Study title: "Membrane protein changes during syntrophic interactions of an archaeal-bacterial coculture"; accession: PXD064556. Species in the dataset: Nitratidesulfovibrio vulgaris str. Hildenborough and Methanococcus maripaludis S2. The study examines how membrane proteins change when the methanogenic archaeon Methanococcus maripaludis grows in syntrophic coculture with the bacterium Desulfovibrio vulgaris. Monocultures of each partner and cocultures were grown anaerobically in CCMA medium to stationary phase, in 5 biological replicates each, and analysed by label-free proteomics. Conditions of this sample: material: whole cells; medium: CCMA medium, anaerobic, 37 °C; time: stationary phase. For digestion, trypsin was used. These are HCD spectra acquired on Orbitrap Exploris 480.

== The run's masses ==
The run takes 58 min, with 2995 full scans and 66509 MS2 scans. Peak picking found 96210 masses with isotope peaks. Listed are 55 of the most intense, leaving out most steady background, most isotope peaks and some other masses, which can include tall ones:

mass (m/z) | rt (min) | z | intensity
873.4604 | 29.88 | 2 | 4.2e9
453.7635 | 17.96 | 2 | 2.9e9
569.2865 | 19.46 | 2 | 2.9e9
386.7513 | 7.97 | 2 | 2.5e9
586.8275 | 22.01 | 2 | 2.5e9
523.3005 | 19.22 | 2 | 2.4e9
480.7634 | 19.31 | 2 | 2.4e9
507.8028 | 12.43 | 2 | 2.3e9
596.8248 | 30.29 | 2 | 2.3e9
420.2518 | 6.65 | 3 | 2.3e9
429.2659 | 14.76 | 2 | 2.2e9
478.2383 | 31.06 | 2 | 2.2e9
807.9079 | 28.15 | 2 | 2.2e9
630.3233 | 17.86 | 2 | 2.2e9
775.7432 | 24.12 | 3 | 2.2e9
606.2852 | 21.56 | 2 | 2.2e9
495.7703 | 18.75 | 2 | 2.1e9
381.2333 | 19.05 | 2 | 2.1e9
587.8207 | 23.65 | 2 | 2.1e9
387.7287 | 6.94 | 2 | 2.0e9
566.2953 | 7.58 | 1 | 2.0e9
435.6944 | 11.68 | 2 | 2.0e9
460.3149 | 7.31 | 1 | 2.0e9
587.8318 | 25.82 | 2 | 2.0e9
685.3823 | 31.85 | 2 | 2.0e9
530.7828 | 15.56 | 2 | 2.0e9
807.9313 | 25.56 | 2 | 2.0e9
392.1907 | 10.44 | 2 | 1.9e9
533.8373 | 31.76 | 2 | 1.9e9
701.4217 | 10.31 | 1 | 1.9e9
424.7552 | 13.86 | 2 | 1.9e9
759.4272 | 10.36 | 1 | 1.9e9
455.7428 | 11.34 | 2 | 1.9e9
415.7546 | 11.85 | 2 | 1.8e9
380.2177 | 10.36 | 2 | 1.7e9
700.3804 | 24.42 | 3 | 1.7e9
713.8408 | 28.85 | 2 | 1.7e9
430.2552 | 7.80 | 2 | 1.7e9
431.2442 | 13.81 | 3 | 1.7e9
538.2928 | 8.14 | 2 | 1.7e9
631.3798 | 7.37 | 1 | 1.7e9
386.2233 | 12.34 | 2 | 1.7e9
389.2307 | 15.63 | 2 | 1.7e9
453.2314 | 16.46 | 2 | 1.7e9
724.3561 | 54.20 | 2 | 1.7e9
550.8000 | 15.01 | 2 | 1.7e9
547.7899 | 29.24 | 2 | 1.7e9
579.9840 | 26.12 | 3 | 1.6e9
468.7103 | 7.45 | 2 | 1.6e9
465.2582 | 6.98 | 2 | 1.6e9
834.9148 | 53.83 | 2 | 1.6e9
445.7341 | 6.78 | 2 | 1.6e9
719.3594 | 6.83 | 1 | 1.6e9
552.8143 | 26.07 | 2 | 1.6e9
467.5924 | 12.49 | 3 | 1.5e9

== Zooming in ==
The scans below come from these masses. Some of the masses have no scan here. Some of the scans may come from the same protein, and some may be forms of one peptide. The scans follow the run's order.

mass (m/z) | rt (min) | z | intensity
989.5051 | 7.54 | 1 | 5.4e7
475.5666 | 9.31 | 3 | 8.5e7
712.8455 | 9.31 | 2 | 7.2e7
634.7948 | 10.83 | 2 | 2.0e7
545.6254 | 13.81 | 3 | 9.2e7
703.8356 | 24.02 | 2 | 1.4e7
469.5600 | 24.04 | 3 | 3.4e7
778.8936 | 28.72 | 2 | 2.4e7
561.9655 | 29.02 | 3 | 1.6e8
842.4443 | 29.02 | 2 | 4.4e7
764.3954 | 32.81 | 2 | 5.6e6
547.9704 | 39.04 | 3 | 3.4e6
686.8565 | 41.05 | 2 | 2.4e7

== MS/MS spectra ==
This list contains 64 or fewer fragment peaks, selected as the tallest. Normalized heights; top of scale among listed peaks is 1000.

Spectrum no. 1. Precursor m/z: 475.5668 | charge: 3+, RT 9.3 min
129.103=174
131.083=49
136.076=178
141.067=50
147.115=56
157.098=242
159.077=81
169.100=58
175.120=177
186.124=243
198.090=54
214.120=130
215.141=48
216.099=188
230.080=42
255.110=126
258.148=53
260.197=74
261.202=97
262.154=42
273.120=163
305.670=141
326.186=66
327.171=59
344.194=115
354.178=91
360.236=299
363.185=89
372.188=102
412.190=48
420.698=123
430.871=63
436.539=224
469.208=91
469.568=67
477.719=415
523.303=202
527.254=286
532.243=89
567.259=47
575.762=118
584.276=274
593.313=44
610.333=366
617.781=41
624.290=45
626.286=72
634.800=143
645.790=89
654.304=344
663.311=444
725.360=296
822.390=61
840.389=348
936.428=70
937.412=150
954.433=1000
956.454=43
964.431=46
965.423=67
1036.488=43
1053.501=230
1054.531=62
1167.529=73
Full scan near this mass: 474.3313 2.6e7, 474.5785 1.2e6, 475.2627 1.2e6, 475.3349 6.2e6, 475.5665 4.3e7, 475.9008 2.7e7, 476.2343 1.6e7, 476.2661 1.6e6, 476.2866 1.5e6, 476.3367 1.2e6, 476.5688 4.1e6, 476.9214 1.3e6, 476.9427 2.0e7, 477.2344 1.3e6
Leading candidate: VGTNVNDDSYGKR (confident)
Ions assigned:
129.103=174 a(2)
131.083=49 internal GT-CO
136.076=178 imm Y
141.067=50 internal GT-H2O
147.115=56 unknown
157.098=242 b(2)
159.077=81 internal GT
169.100=58 unknown
175.120=177 y(1)
186.124=243 internal GK
198.090=54 internal TN-H2O
214.120=130 internal NV
215.141=48 unknown
216.099=188 internal TN
230.080=42 internal ND
255.110=126 internal GTN-H2O
258.148=53 b(3)
260.197=74 unknown
261.202=97 unknown
262.154=42 y(4)^2+
273.120=163 internal GTN
305.670=141 y(5)^2+
326.186=66 unknown
327.171=59 unknown
344.194=115 a(4)
354.178=91 b(4)-H2O
360.236=299 y(3)
363.185=89 y(6)^2+
372.188=102 b(4)
412.190=48 unknown
420.698=123 y(7)^2+
430.871=63 unknown
436.539=224 unknown
469.208=91 y(8)-NH3^2+
469.568=67 prec-H2O^3+
477.719=415 y(8)^2+
523.303=202 y(4)
527.254=286 y(9)^2+
532.243=89 unknown
567.259=47 unknown
575.762=118 y(10)-NH3^2+
584.276=274 y(10)^2+
593.313=44 y(5)-NH3
610.333=366 y(5)
617.781=41 unknown
624.290=45 unknown
626.286=72 y(11)-NH3^2+
634.800=143 y(11)^2+
645.790=89 unknown
654.304=344 y(12)-H2O^2+
663.311=444 y(12)^2+
725.360=296 y(6)
822.390=61 unknown
840.389=348 y(7)
936.428=70 y(8)-H2O
937.412=150 y(8)-NH3
954.433=1000 y(8)
956.454=43 unknown
964.431=46 unknown
965.423=67 unknown
1036.488=43 unknown
1053.501=230 y(9)
1054.531=62 unknown
1167.529=73 unknown

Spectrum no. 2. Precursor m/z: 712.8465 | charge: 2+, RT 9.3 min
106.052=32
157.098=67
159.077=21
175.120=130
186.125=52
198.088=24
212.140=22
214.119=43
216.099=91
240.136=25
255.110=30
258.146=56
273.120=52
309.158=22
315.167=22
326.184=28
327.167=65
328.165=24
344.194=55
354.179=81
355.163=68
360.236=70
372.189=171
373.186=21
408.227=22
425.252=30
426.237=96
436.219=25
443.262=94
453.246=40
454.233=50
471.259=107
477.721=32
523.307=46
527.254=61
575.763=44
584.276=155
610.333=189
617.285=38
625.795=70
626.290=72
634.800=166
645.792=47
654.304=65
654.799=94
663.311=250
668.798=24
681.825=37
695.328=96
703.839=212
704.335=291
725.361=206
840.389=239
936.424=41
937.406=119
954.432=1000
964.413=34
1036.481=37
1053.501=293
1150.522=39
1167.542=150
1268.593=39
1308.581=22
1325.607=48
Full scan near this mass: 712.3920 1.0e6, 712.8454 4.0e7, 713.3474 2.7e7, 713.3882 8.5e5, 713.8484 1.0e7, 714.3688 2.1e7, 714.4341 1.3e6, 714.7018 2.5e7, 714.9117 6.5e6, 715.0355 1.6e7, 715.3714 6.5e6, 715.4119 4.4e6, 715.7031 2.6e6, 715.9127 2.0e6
The same neutral mass as scan 1, in a different charge state and at about the same time. The peaks in common include scan 1's y(7), y(8), y(8)^2+, y(9), y(9)^2+, y(10)^2+, y(11)^2+ and y(12)^2+.
Leading candidate: VGTNVNDDSYGKR (confident)
Ions assigned:
106.052=32 unknown
157.098=67 b(2)
159.077=21 internal GT
175.120=130 y(1)
186.125=52 internal GK
198.088=24 internal TN-H2O
212.140=22 unknown
214.119=43 internal NV
216.099=91 internal TN
240.136=25 b(3)-H2O
255.110=30 internal GTN-H2O
258.146=56 b(3)
273.120=52 internal GTN
309.158=22 unknown
315.167=22 internal TNV
326.184=28 unknown
327.167=65 unknown
328.165=24 internal NVN
344.194=55 a(4)
354.179=81 b(4)-H2O
355.163=68 b(4)-NH3
360.236=70 y(3)
372.189=171 b(4)
373.186=21 unknown
408.227=22 unknown
425.252=30 unknown
426.237=96 unknown
436.219=25 internal SYGK
443.262=94 a(5)
453.246=40 b(5)-H2O
454.233=50 b(5)-NH3
471.259=107 b(5)
477.721=32 y(8)^2+
523.307=46 y(4)
527.254=61 y(9)^2+
575.763=44 y(10)-NH3^2+
584.276=155 y(10)^2+
610.333=189 y(5)
617.285=38 unknown
625.795=70 b(12)^2+
626.290=72 y(11)-NH3^2+
634.800=166 y(11)^2+
645.792=47 unknown
654.304=65 y(12)-H2O^2+
654.799=94 y(12)-NH3^2+
663.311=250 y(12)^2+
668.798=24 unknown
681.825=37 unknown
695.328=96 unknown
703.839=212 prec-H2O^2+
704.335=291 prec-NH3^2+
725.361=206 y(6)
840.389=239 y(7)
936.424=41 y(8)-H2O
937.406=119 y(8)-NH3
954.432=1000 y(8)
964.413=34 unknown
1036.481=37 y(9)-NH3
1053.501=293 y(9)
1150.522=39 y(10)-NH3
1167.542=150 y(10)
1268.593=39 y(11)
1308.581=22 y(12)-NH3
1325.607=48 y(12)

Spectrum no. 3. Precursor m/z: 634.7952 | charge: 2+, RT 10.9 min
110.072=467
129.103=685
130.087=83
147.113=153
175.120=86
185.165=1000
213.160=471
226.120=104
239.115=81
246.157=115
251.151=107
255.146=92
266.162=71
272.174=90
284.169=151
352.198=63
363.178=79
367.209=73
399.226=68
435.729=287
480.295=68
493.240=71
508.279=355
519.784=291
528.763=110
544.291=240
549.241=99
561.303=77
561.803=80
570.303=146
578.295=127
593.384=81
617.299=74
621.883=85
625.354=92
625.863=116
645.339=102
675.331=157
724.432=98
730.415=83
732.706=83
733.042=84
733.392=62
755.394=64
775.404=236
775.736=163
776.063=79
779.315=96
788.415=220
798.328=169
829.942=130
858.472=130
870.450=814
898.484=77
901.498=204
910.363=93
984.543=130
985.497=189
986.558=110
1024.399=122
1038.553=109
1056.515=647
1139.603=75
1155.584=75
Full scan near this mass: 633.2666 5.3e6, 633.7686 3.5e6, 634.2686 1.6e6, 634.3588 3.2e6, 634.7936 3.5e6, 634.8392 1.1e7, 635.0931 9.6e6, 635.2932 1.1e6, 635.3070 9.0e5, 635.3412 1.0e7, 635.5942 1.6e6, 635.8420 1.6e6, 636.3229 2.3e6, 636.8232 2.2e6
Leading candidate: VGTNVNDDSYGK (possible)
Ions assigned:
110.072=467 unknown
129.103=685 a(2)
130.087=83 y(1)-NH3
147.113=153 y(1)
175.120=86 unknown
185.165=1000 unknown
213.160=471 unknown
226.120=104 unknown
239.115=81 unknown
246.157=115 unknown
251.151=107 unknown
255.146=92 unknown
266.162=71 unknown
272.174=90 unknown
284.169=151 unknown
352.198=63 unknown
363.178=79 unknown
367.209=73 unknown
399.226=68 unknown
435.729=287 unknown
480.295=68 unknown
493.240=71 unknown
508.279=355 unknown
519.784=291 unknown
528.763=110 unknown
544.291=240 unknown
549.241=99 unknown
561.303=77 unknown
561.803=80 unknown
570.303=146 unknown
578.295=127 unknown
593.384=81 unknown
617.299=74 unknown
621.883=85 unknown
625.354=92 unknown
625.863=116 unknown
645.339=102 unknown
675.331=157 unknown
724.432=98 unknown
730.415=83 unknown
732.706=83 unknown
733.042=84 unknown
733.392=62 unknown
755.394=64 unknown
775.404=236 unknown
775.736=163 unknown
776.063=79 unknown
779.315=96 unknown
788.415=220 unknown
798.328=169 y(7)
829.942=130 unknown
858.472=130 unknown
870.450=814 unknown
898.484=77 unknown
901.498=204 unknown
910.363=93 unknown
984.543=130 unknown
985.497=189 unknown
986.558=110 unknown
1024.399=122 unknown
1038.553=109 unknown
1056.515=647 unknown
1139.603=75 unknown
1155.584=75 unknown
Probably co-isolated: KTHLIMPYHK (2+), giving 284.169: y(2) | 367.209: b(3) | 480.295: b(4) | 544.291: y(4) | 675.331: y(5) | 788.415: y(6) | 901.498: y(7) | 1038.553: y(8) | 1139.603: y(9)

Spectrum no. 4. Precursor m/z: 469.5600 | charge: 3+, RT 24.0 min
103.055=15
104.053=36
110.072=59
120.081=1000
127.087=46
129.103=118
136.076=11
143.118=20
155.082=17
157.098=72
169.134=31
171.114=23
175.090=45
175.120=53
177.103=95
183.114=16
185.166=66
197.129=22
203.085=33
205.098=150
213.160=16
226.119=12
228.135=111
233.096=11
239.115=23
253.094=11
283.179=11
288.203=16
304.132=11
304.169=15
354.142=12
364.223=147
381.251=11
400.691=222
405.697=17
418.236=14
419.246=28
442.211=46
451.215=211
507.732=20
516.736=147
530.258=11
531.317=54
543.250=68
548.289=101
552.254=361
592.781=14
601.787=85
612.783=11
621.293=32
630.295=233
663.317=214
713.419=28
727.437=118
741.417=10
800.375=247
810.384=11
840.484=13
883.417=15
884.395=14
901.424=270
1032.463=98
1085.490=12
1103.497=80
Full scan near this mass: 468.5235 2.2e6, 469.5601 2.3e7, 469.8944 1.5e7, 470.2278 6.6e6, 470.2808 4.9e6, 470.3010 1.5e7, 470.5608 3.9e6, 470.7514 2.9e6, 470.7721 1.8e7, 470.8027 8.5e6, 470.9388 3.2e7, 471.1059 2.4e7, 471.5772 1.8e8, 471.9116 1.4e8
Leading candidate: FGVAMTHDEMLR (confident)
Ions assigned:
103.055=15 unknown
104.053=36 imm M
110.072=59 imm H
120.081=1000 imm F
127.087=46 unknown
129.103=118 internal GV-CO
136.076=11 unknown
143.118=20 internal VA-CO
155.082=17 unknown
157.098=72 internal GV
169.134=31 unknown
171.114=23 internal VA
175.090=45 internal AM-CO
175.120=53 y(1)
177.103=95 a(2)
183.114=16 unknown
185.166=66 unknown
197.129=22 unknown
203.085=33 internal AM
205.098=150 b(2)
213.160=16 unknown
226.119=12 unknown
228.135=111 internal GVA
233.096=11 internal MT
239.115=23 internal TH
253.094=11 internal HD
283.179=11 unknown
288.203=16 y(2)
304.132=11 internal AMT
304.169=15 b(3)
354.142=12 internal THD
364.223=147 unknown
381.251=11 unknown
400.691=222 y(6)^2+
405.697=17 unknown
418.236=14 unknown
419.246=28 y(3)
442.211=46 y(7)-H2O^2+
451.215=211 y(7)^2+
507.732=20 y(8)-H2O^2+
516.736=147 y(8)^2+
530.258=11 unknown
531.317=54 unknown
543.250=68 y(9)-H2O^2+
548.289=101 y(4)
552.254=361 y(9)^2+
592.781=14 y(10)-H2O^2+
601.787=85 y(10)^2+
612.783=11 unknown
621.293=32 y(11)-H2O^2+
630.295=233 y(11)^2+
663.317=214 y(5)
713.419=28 unknown
727.437=118 unknown
741.417=10 unknown
800.375=247 y(6)
810.384=11 unknown
840.484=13 unknown
883.417=15 y(7)-H2O
884.395=14 y(7)-NH3
901.424=270 y(7)
1032.463=98 y(8)
1085.490=12 y(9)-H2O
1103.497=80 y(9)

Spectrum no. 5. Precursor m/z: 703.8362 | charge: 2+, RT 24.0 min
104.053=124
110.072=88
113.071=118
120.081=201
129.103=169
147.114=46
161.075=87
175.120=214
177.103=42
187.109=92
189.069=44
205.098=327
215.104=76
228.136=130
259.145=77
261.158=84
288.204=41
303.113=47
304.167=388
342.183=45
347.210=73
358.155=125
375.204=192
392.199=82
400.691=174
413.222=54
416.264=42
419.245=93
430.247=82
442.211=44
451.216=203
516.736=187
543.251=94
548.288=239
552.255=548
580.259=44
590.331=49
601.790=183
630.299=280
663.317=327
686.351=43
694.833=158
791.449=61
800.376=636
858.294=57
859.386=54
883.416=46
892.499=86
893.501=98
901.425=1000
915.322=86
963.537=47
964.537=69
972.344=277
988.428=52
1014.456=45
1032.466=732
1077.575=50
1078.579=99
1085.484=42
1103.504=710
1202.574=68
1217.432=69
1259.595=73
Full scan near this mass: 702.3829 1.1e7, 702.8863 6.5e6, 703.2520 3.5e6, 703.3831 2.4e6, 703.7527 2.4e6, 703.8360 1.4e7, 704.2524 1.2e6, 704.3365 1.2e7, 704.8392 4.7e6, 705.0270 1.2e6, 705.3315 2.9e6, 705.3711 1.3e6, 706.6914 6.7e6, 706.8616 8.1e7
Same neutral mass as scan 4, in a different charge state and at about the same time. Shared peaks include that scan's y(7), y(7)^2+, y(8), y(8)^2+, y(9), y(9)^2+, y(10)^2+ and y(11)^2+.
Leading candidate: FGVAMTHDEMLR (confident)
Ions assigned:
104.053=124 imm M
110.072=88 imm H
113.071=118 unknown
120.081=201 imm F
129.103=169 unknown
147.114=46 unknown
161.075=87 unknown
175.120=214 y(1)
177.103=42 a(2)
187.109=92 unknown
189.069=44 unknown
205.098=327 b(2)
215.104=76 unknown
228.136=130 internal GVA
259.145=77 unknown
261.158=84 unknown
288.204=41 y(2)
303.113=47 unknown
304.167=388 b(3)
342.183=45 unknown
347.210=73 a(4)
358.155=125 unknown
375.204=192 b(4)
392.199=82 unknown
400.691=174 y(6)^2+
413.222=54 unknown
416.264=42 unknown
419.245=93 y(3)
430.247=82 unknown
442.211=44 y(7)-H2O^2+
451.216=203 y(7)^2+
516.736=187 y(8)^2+
543.251=94 y(9)-H2O^2+
548.288=239 y(4)
552.255=548 y(9)^2+
580.259=44 unknown
590.331=49 unknown
601.790=183 y(10)^2+
630.299=280 y(11)^2+
663.317=327 y(5)
686.351=43 unknown
694.833=158 prec-H2O^2+
791.449=61 unknown
800.376=636 y(6)
858.294=57 unknown
859.386=54 b(8)
883.416=46 y(7)-H2O
892.499=86 unknown
893.501=98 unknown
901.425=1000 y(7)
915.322=86 unknown
963.537=47 unknown
964.537=69 unknown
972.344=277 unknown
988.428=52 b(9)
1014.456=45 y(8)-H2O
1032.466=732 y(8)
1077.575=50 unknown
1078.579=99 unknown
1085.484=42 y(9)-H2O
1103.504=710 y(9)
1202.574=68 y(10)
1217.432=69 unknown
1259.595=73 y(11)

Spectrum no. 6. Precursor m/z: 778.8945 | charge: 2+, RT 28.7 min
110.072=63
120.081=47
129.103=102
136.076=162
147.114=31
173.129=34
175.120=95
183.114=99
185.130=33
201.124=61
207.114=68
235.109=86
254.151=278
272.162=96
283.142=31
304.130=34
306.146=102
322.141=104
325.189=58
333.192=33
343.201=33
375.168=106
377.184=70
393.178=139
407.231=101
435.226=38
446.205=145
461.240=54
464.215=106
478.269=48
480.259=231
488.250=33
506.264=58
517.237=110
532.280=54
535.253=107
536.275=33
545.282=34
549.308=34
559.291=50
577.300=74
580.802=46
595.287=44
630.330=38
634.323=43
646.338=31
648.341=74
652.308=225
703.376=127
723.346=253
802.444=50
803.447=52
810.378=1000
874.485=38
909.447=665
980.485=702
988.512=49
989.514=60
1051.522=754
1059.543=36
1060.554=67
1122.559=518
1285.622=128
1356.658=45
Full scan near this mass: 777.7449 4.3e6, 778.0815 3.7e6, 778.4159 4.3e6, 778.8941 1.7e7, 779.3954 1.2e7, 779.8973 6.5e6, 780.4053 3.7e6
Leading candidate: LSAYAAAVSAGDFSAR (confident)
Ions assigned:
110.072=63 unknown
120.081=47 imm F
129.103=102 unknown
136.076=162 imm Y
147.114=31 unknown
173.129=34 a(2)
175.120=95 y(1)
183.114=99 b(2)-H2O
185.130=33 unknown
201.124=61 b(2)
207.114=68 internal AY-CO
235.109=86 internal AY
254.151=278 b(3)-H2O
272.162=96 b(3)
283.142=31 unknown
304.130=34 internal SAY-H2O
306.146=102 internal AYA
322.141=104 internal SAY
325.189=58 unknown
333.192=33 y(3)
343.201=33 unknown
375.168=106 unknown
377.184=70 internal AYAA
393.178=139 internal SAYA
407.231=101 a(4)
435.226=38 b(4)
446.205=145 unknown
461.240=54 unknown
464.215=106 unknown
478.269=48 a(5)
480.259=231 y(4)
488.250=33 b(5)-H2O
506.264=58 b(5)
517.237=110 unknown
532.280=54 unknown
535.253=107 unknown
536.275=33 unknown
545.282=34 unknown
549.308=34 a(6)
559.291=50 b(6)-H2O
577.300=74 b(6)
580.802=46 unknown
595.287=44 y(5)
630.330=38 b(7)-H2O
634.323=43 unknown
646.338=31 unknown
648.341=74 b(7)
652.308=225 y(6)
703.376=127 unknown
723.346=253 y(7)
802.444=50 unknown
803.447=52 unknown
810.378=1000 y(8)
874.485=38 unknown
909.447=665 y(9)
980.485=702 y(10)
988.512=49 unknown
989.514=60 unknown
1051.522=754 y(11)
1059.543=36 unknown
1060.554=67 unknown
1122.559=518 y(12)
1285.622=128 y(13)
1356.658=45 y(14)
Probably co-isolated: LGSAPAHAPGTQALADAVGEAAVTR (3+), giving 703.376: y(7) | 802.444: y(8) | 988.512: y(10) | 1059.543: y(11)

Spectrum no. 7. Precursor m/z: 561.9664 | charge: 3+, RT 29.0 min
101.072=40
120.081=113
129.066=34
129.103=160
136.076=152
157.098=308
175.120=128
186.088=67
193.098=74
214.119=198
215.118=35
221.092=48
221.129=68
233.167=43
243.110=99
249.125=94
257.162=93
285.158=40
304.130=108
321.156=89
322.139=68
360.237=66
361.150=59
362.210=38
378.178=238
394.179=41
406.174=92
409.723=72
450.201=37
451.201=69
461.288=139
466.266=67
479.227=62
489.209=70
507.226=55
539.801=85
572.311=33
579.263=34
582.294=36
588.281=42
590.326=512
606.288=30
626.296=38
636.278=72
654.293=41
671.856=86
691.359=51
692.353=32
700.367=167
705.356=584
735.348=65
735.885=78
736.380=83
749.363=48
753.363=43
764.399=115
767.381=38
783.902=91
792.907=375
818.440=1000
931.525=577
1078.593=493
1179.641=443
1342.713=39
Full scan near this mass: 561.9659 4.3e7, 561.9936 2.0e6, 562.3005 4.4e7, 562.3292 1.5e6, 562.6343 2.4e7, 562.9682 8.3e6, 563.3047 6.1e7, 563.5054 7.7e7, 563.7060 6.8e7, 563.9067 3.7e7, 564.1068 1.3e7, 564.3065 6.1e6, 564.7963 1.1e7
Leading candidate: VGGAGYTFILDETGKR (confident)
Ions assigned:
101.072=40 internal GA-CO
120.081=113 imm F
129.066=34 internal GA
129.103=160 a(2)
136.076=152 imm Y
157.098=308 b(2)
175.120=128 y(1)
186.088=67 internal GGA
193.098=74 internal GY-CO
214.119=198 b(3)
215.118=35 unknown
221.092=48 internal GY
221.129=68 internal TF-CO
233.167=43 unknown
243.110=99 internal GGAG
249.125=94 internal TF
257.162=93 a(4)
285.158=40 b(4)
304.130=108 internal GYT-H2O
321.156=89 unknown
322.139=68 internal GYT
360.237=66 y(3)
361.150=59 unknown
362.210=38 internal TFI
378.178=238 unknown
394.179=41 unknown
406.174=92 unknown
409.723=72 y(7)^2+
450.201=37 unknown
451.201=69 unknown
461.288=139 y(4)
466.266=67 y(8)^2+
479.227=62 unknown
489.209=70 unknown
507.226=55 unknown
539.801=85 y(9)^2+
572.311=33 unknown
579.263=34 unknown
582.294=36 unknown
588.281=42 b(7)-H2O
590.326=512 y(5)
606.288=30 b(7)
626.296=38 unknown
636.278=72 unknown
654.293=41 unknown
671.856=86 y(11)^2+
691.359=51 y(12)-H2O^2+
692.353=32 unknown
700.367=167 y(12)^2+
705.356=584 y(6)
735.348=65 b(8)-H2O
735.885=78 y(13)^2+
736.380=83 y(13)^2+ isotope
749.363=48 unknown
753.363=43 b(8)
764.399=115 y(14)^2+
767.381=38 unknown
783.902=91 y(15)-H2O^2+
792.907=375 y(15)^2+
818.440=1000 y(7)
931.525=577 y(8)
1078.593=493 y(9)
1179.641=443 y(10)
1342.713=39 y(11)

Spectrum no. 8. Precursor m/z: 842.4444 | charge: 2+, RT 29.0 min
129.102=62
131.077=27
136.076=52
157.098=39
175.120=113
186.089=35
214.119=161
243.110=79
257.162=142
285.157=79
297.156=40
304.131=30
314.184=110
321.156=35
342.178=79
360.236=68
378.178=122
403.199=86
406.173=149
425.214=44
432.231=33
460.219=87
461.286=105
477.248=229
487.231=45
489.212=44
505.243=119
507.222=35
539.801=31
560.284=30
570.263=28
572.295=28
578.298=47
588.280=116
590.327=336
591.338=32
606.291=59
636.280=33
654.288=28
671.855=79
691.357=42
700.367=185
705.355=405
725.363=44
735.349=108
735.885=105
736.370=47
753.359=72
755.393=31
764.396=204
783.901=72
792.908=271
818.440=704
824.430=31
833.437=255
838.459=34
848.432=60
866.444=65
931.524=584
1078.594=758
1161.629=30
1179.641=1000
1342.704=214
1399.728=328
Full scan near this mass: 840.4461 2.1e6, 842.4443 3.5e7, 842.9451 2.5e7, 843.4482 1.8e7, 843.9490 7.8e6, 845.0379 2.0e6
Same neutral mass as scan 7, in a different charge state and at about the same time. The peaks in common include scan 7's y(9)^2+, y(10), y(11), y(11)^2+, y(12)^2+, y(13)^2+, y(14)^2+ and y(15)^2+.
Leading candidate: VGGAGYTFILDETGKR (confident)
Ions assigned:
129.102=62 a(2)
131.077=27 unknown
136.076=52 imm Y
157.098=39 b(2)
175.120=113 y(1)
186.089=35 internal GGA
214.119=161 b(3)
243.110=79 internal GGAG
257.162=142 a(4)
285.157=79 b(4)
297.156=40 unknown
304.131=30 unknown
314.184=110 a(5)
321.156=35 unknown
342.178=79 b(5)
360.236=68 y(3)
378.178=122 unknown
403.199=86 unknown
406.173=149 unknown
425.214=44 unknown
432.231=33 unknown
460.219=87 unknown
461.286=105 y(4)
477.248=229 a(6)
487.231=45 b(6)-H2O
489.212=44 unknown
505.243=119 b(6)
507.222=35 unknown
539.801=31 y(9)^2+
560.284=30 unknown
570.263=28 unknown
572.295=28 unknown
578.298=47 a(7)
588.280=116 b(7)-H2O
590.327=336 y(5)
591.338=32 unknown
606.291=59 b(7)
636.280=33 unknown
654.288=28 unknown
671.855=79 y(11)^2+
691.357=42 y(12)-H2O^2+
700.367=185 y(12)^2+
705.355=405 y(6)
725.363=44 a(8)
735.349=108 b(8)-H2O
735.885=105 y(13)^2+
736.370=47 unknown
753.359=72 b(8)
755.393=31 b(15)^2+
764.396=204 y(14)^2+
783.901=72 y(15)-H2O^2+
792.908=271 y(15)^2+
818.440=704 y(7)
824.430=31 unknown
833.437=255 prec-H2O^2+
838.459=34 unknown
848.432=60 b(9)-H2O
866.444=65 b(9)
931.524=584 y(8)
1078.594=758 y(9)
1161.629=30 y(10)-H2O
1179.641=1000 y(10)
1342.704=214 y(11)
1399.728=328 y(12)

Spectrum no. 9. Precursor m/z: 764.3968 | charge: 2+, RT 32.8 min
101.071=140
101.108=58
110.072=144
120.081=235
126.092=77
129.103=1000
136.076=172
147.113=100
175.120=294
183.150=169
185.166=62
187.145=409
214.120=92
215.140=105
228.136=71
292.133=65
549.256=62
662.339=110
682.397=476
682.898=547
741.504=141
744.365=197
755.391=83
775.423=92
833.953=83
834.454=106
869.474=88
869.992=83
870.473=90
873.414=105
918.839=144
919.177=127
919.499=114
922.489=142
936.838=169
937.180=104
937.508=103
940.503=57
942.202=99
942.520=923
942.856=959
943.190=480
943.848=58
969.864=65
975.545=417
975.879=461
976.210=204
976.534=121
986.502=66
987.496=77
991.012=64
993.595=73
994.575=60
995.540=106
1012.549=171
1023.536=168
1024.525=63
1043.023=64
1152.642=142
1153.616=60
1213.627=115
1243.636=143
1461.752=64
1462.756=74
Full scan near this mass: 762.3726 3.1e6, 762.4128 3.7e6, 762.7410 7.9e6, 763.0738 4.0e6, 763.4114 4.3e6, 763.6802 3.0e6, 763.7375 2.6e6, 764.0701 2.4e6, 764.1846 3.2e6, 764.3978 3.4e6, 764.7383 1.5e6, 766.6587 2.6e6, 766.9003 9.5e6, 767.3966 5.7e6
Compared with scan 8, the neutral mass is about 156.10 Da lighter. Shared peaks include that scan's b(3). Moved by the same mass: scan 8's y(6) to 549.256 (y(5) here), y(7) to 662.339 (y(6) here), y(8) to 775.423 (y(7) here), y(9) to 922.489 (y(8) here), y(10) to 1023.536 (y(9) here).
Leading candidate: VGGAGYTFILDETGK (confident)
Ions assigned:
101.071=140 unknown
101.108=58 imm K
110.072=144 unknown
120.081=235 imm F
126.092=77 unknown
129.103=1000 a(2)
136.076=172 imm Y
147.113=100 y(1)
175.120=294 unknown
183.150=169 unknown
185.166=62 unknown
187.145=409 unknown
214.120=92 b(3)
215.140=105 unknown
228.136=71 unknown
292.133=65 internal AGY
549.256=62 y(5)
662.339=110 y(6)
682.397=476 unknown
682.898=547 unknown
741.504=141 unknown
744.365=197 unknown
755.391=83 prec-H2O^2+
775.423=92 y(7)
833.953=83 unknown
834.454=106 unknown
869.474=88 unknown
869.992=83 unknown
870.473=90 unknown
873.414=105 unknown
918.839=144 unknown
919.177=127 unknown
919.499=114 unknown
922.489=142 y(8)
936.838=169 unknown
937.180=104 unknown
937.508=103 unknown
940.503=57 unknown
942.202=99 unknown
942.520=923 unknown
942.856=959 unknown
943.190=480 unknown
943.848=58 unknown
969.864=65 unknown
975.545=417 unknown
975.879=461 unknown
976.210=204 unknown
976.534=121 unknown
986.502=66 unknown
987.496=77 unknown
991.012=64 unknown
993.595=73 unknown
994.575=60 unknown
995.540=106 unknown
1012.549=171 unknown
1023.536=168 y(9)
1024.525=63 unknown
1043.023=64 unknown
1152.642=142 unknown
1153.616=60 unknown
1213.627=115 unknown
1243.636=143 y(11)
1461.752=64 unknown
1462.756=74 unknown

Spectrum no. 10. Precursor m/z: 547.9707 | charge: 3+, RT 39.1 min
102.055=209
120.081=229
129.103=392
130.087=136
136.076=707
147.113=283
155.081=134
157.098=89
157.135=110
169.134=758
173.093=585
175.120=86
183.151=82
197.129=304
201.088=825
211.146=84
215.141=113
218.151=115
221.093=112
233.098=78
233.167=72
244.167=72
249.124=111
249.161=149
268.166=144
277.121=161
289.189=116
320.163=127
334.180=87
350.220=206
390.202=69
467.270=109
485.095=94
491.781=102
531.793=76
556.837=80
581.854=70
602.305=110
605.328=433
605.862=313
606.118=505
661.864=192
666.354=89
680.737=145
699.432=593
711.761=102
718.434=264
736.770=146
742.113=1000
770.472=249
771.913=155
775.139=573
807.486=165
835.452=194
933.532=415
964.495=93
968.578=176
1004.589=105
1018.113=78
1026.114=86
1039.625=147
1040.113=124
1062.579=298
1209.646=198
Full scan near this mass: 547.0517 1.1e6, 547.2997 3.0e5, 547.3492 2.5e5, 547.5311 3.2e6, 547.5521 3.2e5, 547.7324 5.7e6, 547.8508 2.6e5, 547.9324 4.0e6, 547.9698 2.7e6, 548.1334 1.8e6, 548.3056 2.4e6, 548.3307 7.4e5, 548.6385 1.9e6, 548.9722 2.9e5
Leading candidate: VGYLFEYAPWKLR (confident)
Ions assigned:
102.055=209 imm E
120.081=229 imm F
129.103=392 a(2)
130.087=136 unknown
136.076=707 imm Y
147.113=283 unknown
155.081=134 unknown
157.098=89 b(2)
157.135=110 unknown
169.134=758 unknown
173.093=585 unknown
175.120=86 y(1)
183.151=82 unknown
197.129=304 unknown
201.088=825 unknown
211.146=84 unknown
215.141=113 unknown
218.151=115 unknown
221.093=112 unknown
233.098=78 unknown
233.167=72 unknown
244.167=72 unknown
249.124=111 unknown
249.161=149 unknown
268.166=144 unknown
277.121=161 unknown
289.189=116 unknown
320.163=127 b(3)
334.180=87 internal GYL
350.220=206 y(5)^2+
390.202=69 internal LFE
467.270=109 y(7)^2+
485.095=94 unknown
491.781=102 unknown
531.793=76 y(8)^2+
556.837=80 unknown
581.854=70 unknown
602.305=110 unknown
605.328=433 y(9)^2+
605.862=313 unknown
606.118=505 unknown
661.864=192 y(10)^2+
666.354=89 unknown
680.737=145 unknown
699.432=593 y(5)
711.761=102 unknown
718.434=264 unknown
736.770=146 unknown
742.113=1000 unknown
770.472=249 y(6)
771.913=155 y(12)^2+
775.139=573 unknown
807.486=165 unknown
835.452=194 unknown
933.532=415 y(7)
964.495=93 unknown
968.578=176 unknown
1004.589=105 unknown
1018.113=78 unknown
1026.114=86 unknown
1039.625=147 unknown
1040.113=124 unknown
1062.579=298 y(8)
1209.646=198 y(9)

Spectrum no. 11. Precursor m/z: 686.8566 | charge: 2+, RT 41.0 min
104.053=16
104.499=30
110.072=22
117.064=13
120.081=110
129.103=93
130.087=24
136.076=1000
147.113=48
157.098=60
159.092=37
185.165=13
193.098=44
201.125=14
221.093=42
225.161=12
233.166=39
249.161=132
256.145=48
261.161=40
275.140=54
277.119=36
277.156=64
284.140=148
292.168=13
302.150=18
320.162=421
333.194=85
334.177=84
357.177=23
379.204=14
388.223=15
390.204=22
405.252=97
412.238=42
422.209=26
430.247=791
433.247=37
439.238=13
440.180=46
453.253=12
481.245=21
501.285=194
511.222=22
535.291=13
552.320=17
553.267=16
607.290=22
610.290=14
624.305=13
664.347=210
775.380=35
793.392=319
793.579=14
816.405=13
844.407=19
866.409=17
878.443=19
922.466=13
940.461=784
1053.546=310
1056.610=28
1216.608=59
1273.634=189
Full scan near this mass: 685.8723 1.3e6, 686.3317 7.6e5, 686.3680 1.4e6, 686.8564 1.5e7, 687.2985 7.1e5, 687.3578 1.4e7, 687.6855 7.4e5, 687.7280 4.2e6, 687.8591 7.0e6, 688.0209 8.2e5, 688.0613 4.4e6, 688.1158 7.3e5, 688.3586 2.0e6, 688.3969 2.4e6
Relative to scan 10, this peptide measures about 269.19 Da lighter. The peaks in common include scan 10's b(2) and b(3). Moved by the same mass: that scan's y(5) to 430.247 (y(3) here), y(6) to 501.285 (y(4) here), y(7) to 664.347 (y(5) here), y(8) to 793.392 (y(6) here), y(9) to 940.461 (y(7) here).
Leading candidate: VGYLFEYAPWK (confident)
Ions assigned:
104.053=16 unknown
104.499=30 unknown
110.072=22 unknown
117.064=13 unknown
120.081=110 imm F
129.103=93 a(2)
130.087=24 y(1)-NH3
136.076=1000 imm Y
147.113=48 y(1)
157.098=60 b(2)
159.092=37 imm W
185.165=13 unknown
193.098=44 internal GY-CO
201.125=14 unknown
221.093=42 internal GY
225.161=12 unknown
233.166=39 internal LF-CO
249.161=132 internal YL-CO
256.145=48 internal PW-CO
261.161=40 internal LF
275.140=54 unknown
277.119=36 internal FE
277.156=64 internal YL
284.140=148 internal PW
292.168=13 a(3)
302.150=18 b(3)-H2O
320.162=421 b(3)
333.194=85 y(2)
334.177=84 internal GYL
357.177=23 unknown
379.204=14 unknown
388.223=15 unknown
390.204=22 internal LFE
405.252=97 a(4)
412.238=42 y(3)-H2O
422.209=26 unknown
430.247=791 y(3)
433.247=37 b(4)
439.238=13 unknown
440.180=46 internal FEY
453.253=12 unknown
481.245=21 internal GYLF
501.285=194 y(4)
511.222=22 internal FEYA
535.291=13 unknown
552.320=17 unknown
553.267=16 internal YLFE
607.290=22 unknown
610.290=14 unknown
624.305=13 unknown
664.347=210 y(5)
775.380=35 y(6)-H2O
793.392=319 y(6)
793.579=14 unknown
816.405=13 unknown
844.407=19 unknown
866.409=17 unknown
878.443=19 unknown
922.466=13 unknown
940.461=784 y(7)
1053.546=310 y(8)
1056.610=28 unknown
1216.608=59 y(9)
1273.634=189 y(10)

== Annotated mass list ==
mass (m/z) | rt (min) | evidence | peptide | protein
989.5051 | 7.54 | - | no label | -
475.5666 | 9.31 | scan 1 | VGTNVNDDSYGKR | Methyl-accepting chemotaxis protein (Q727W6)
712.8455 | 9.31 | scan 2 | VGTNVNDDSYGKR | Methyl-accepting chemotaxis protein (Q727W6)
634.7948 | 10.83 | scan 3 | VGTNVNDDSYGK (uncertain) | Methyl-accepting chemotaxis protein (Q727W6), if the peptide is right
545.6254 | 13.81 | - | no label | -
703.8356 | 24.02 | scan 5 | FGVAMTHDEMLR | Methyl-accepting chemotaxis protein (Q727W6)
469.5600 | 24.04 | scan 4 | FGVAMTHDEMLR | Methyl-accepting chemotaxis protein (Q727W6)
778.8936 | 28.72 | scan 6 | LSAYAAAVSAGDFSAR | Methyl-accepting chemotaxis protein (Q727W6)
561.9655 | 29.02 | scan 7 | VGGAGYTFILDETGKR | Methyl-accepting chemotaxis protein (Q727W6)
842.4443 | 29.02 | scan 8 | VGGAGYTFILDETGKR | Methyl-accepting chemotaxis protein (Q727W6)
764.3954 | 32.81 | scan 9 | VGGAGYTFILDETGK | Methyl-accepting chemotaxis protein (Q727W6)
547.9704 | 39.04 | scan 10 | VGYLFEYAPWKLR | Methyl-accepting chemotaxis protein (Q727W6)
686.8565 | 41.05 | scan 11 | VGYLFEYAPWK | Methyl-accepting chemotaxis protein (Q727W6)

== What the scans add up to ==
- Scans 1, 2, 4, 5, 6, 7, 8, 9, 10 and 11: 7 peptides of Methyl-accepting chemotaxis protein (DVU_2738, Q727W6, Nitratidesulfovibrio vulgaris). These scans cover residues 226-241, 248-260, 278-302 and 341-356 of its 801 residues. Scan 3 may belong here too.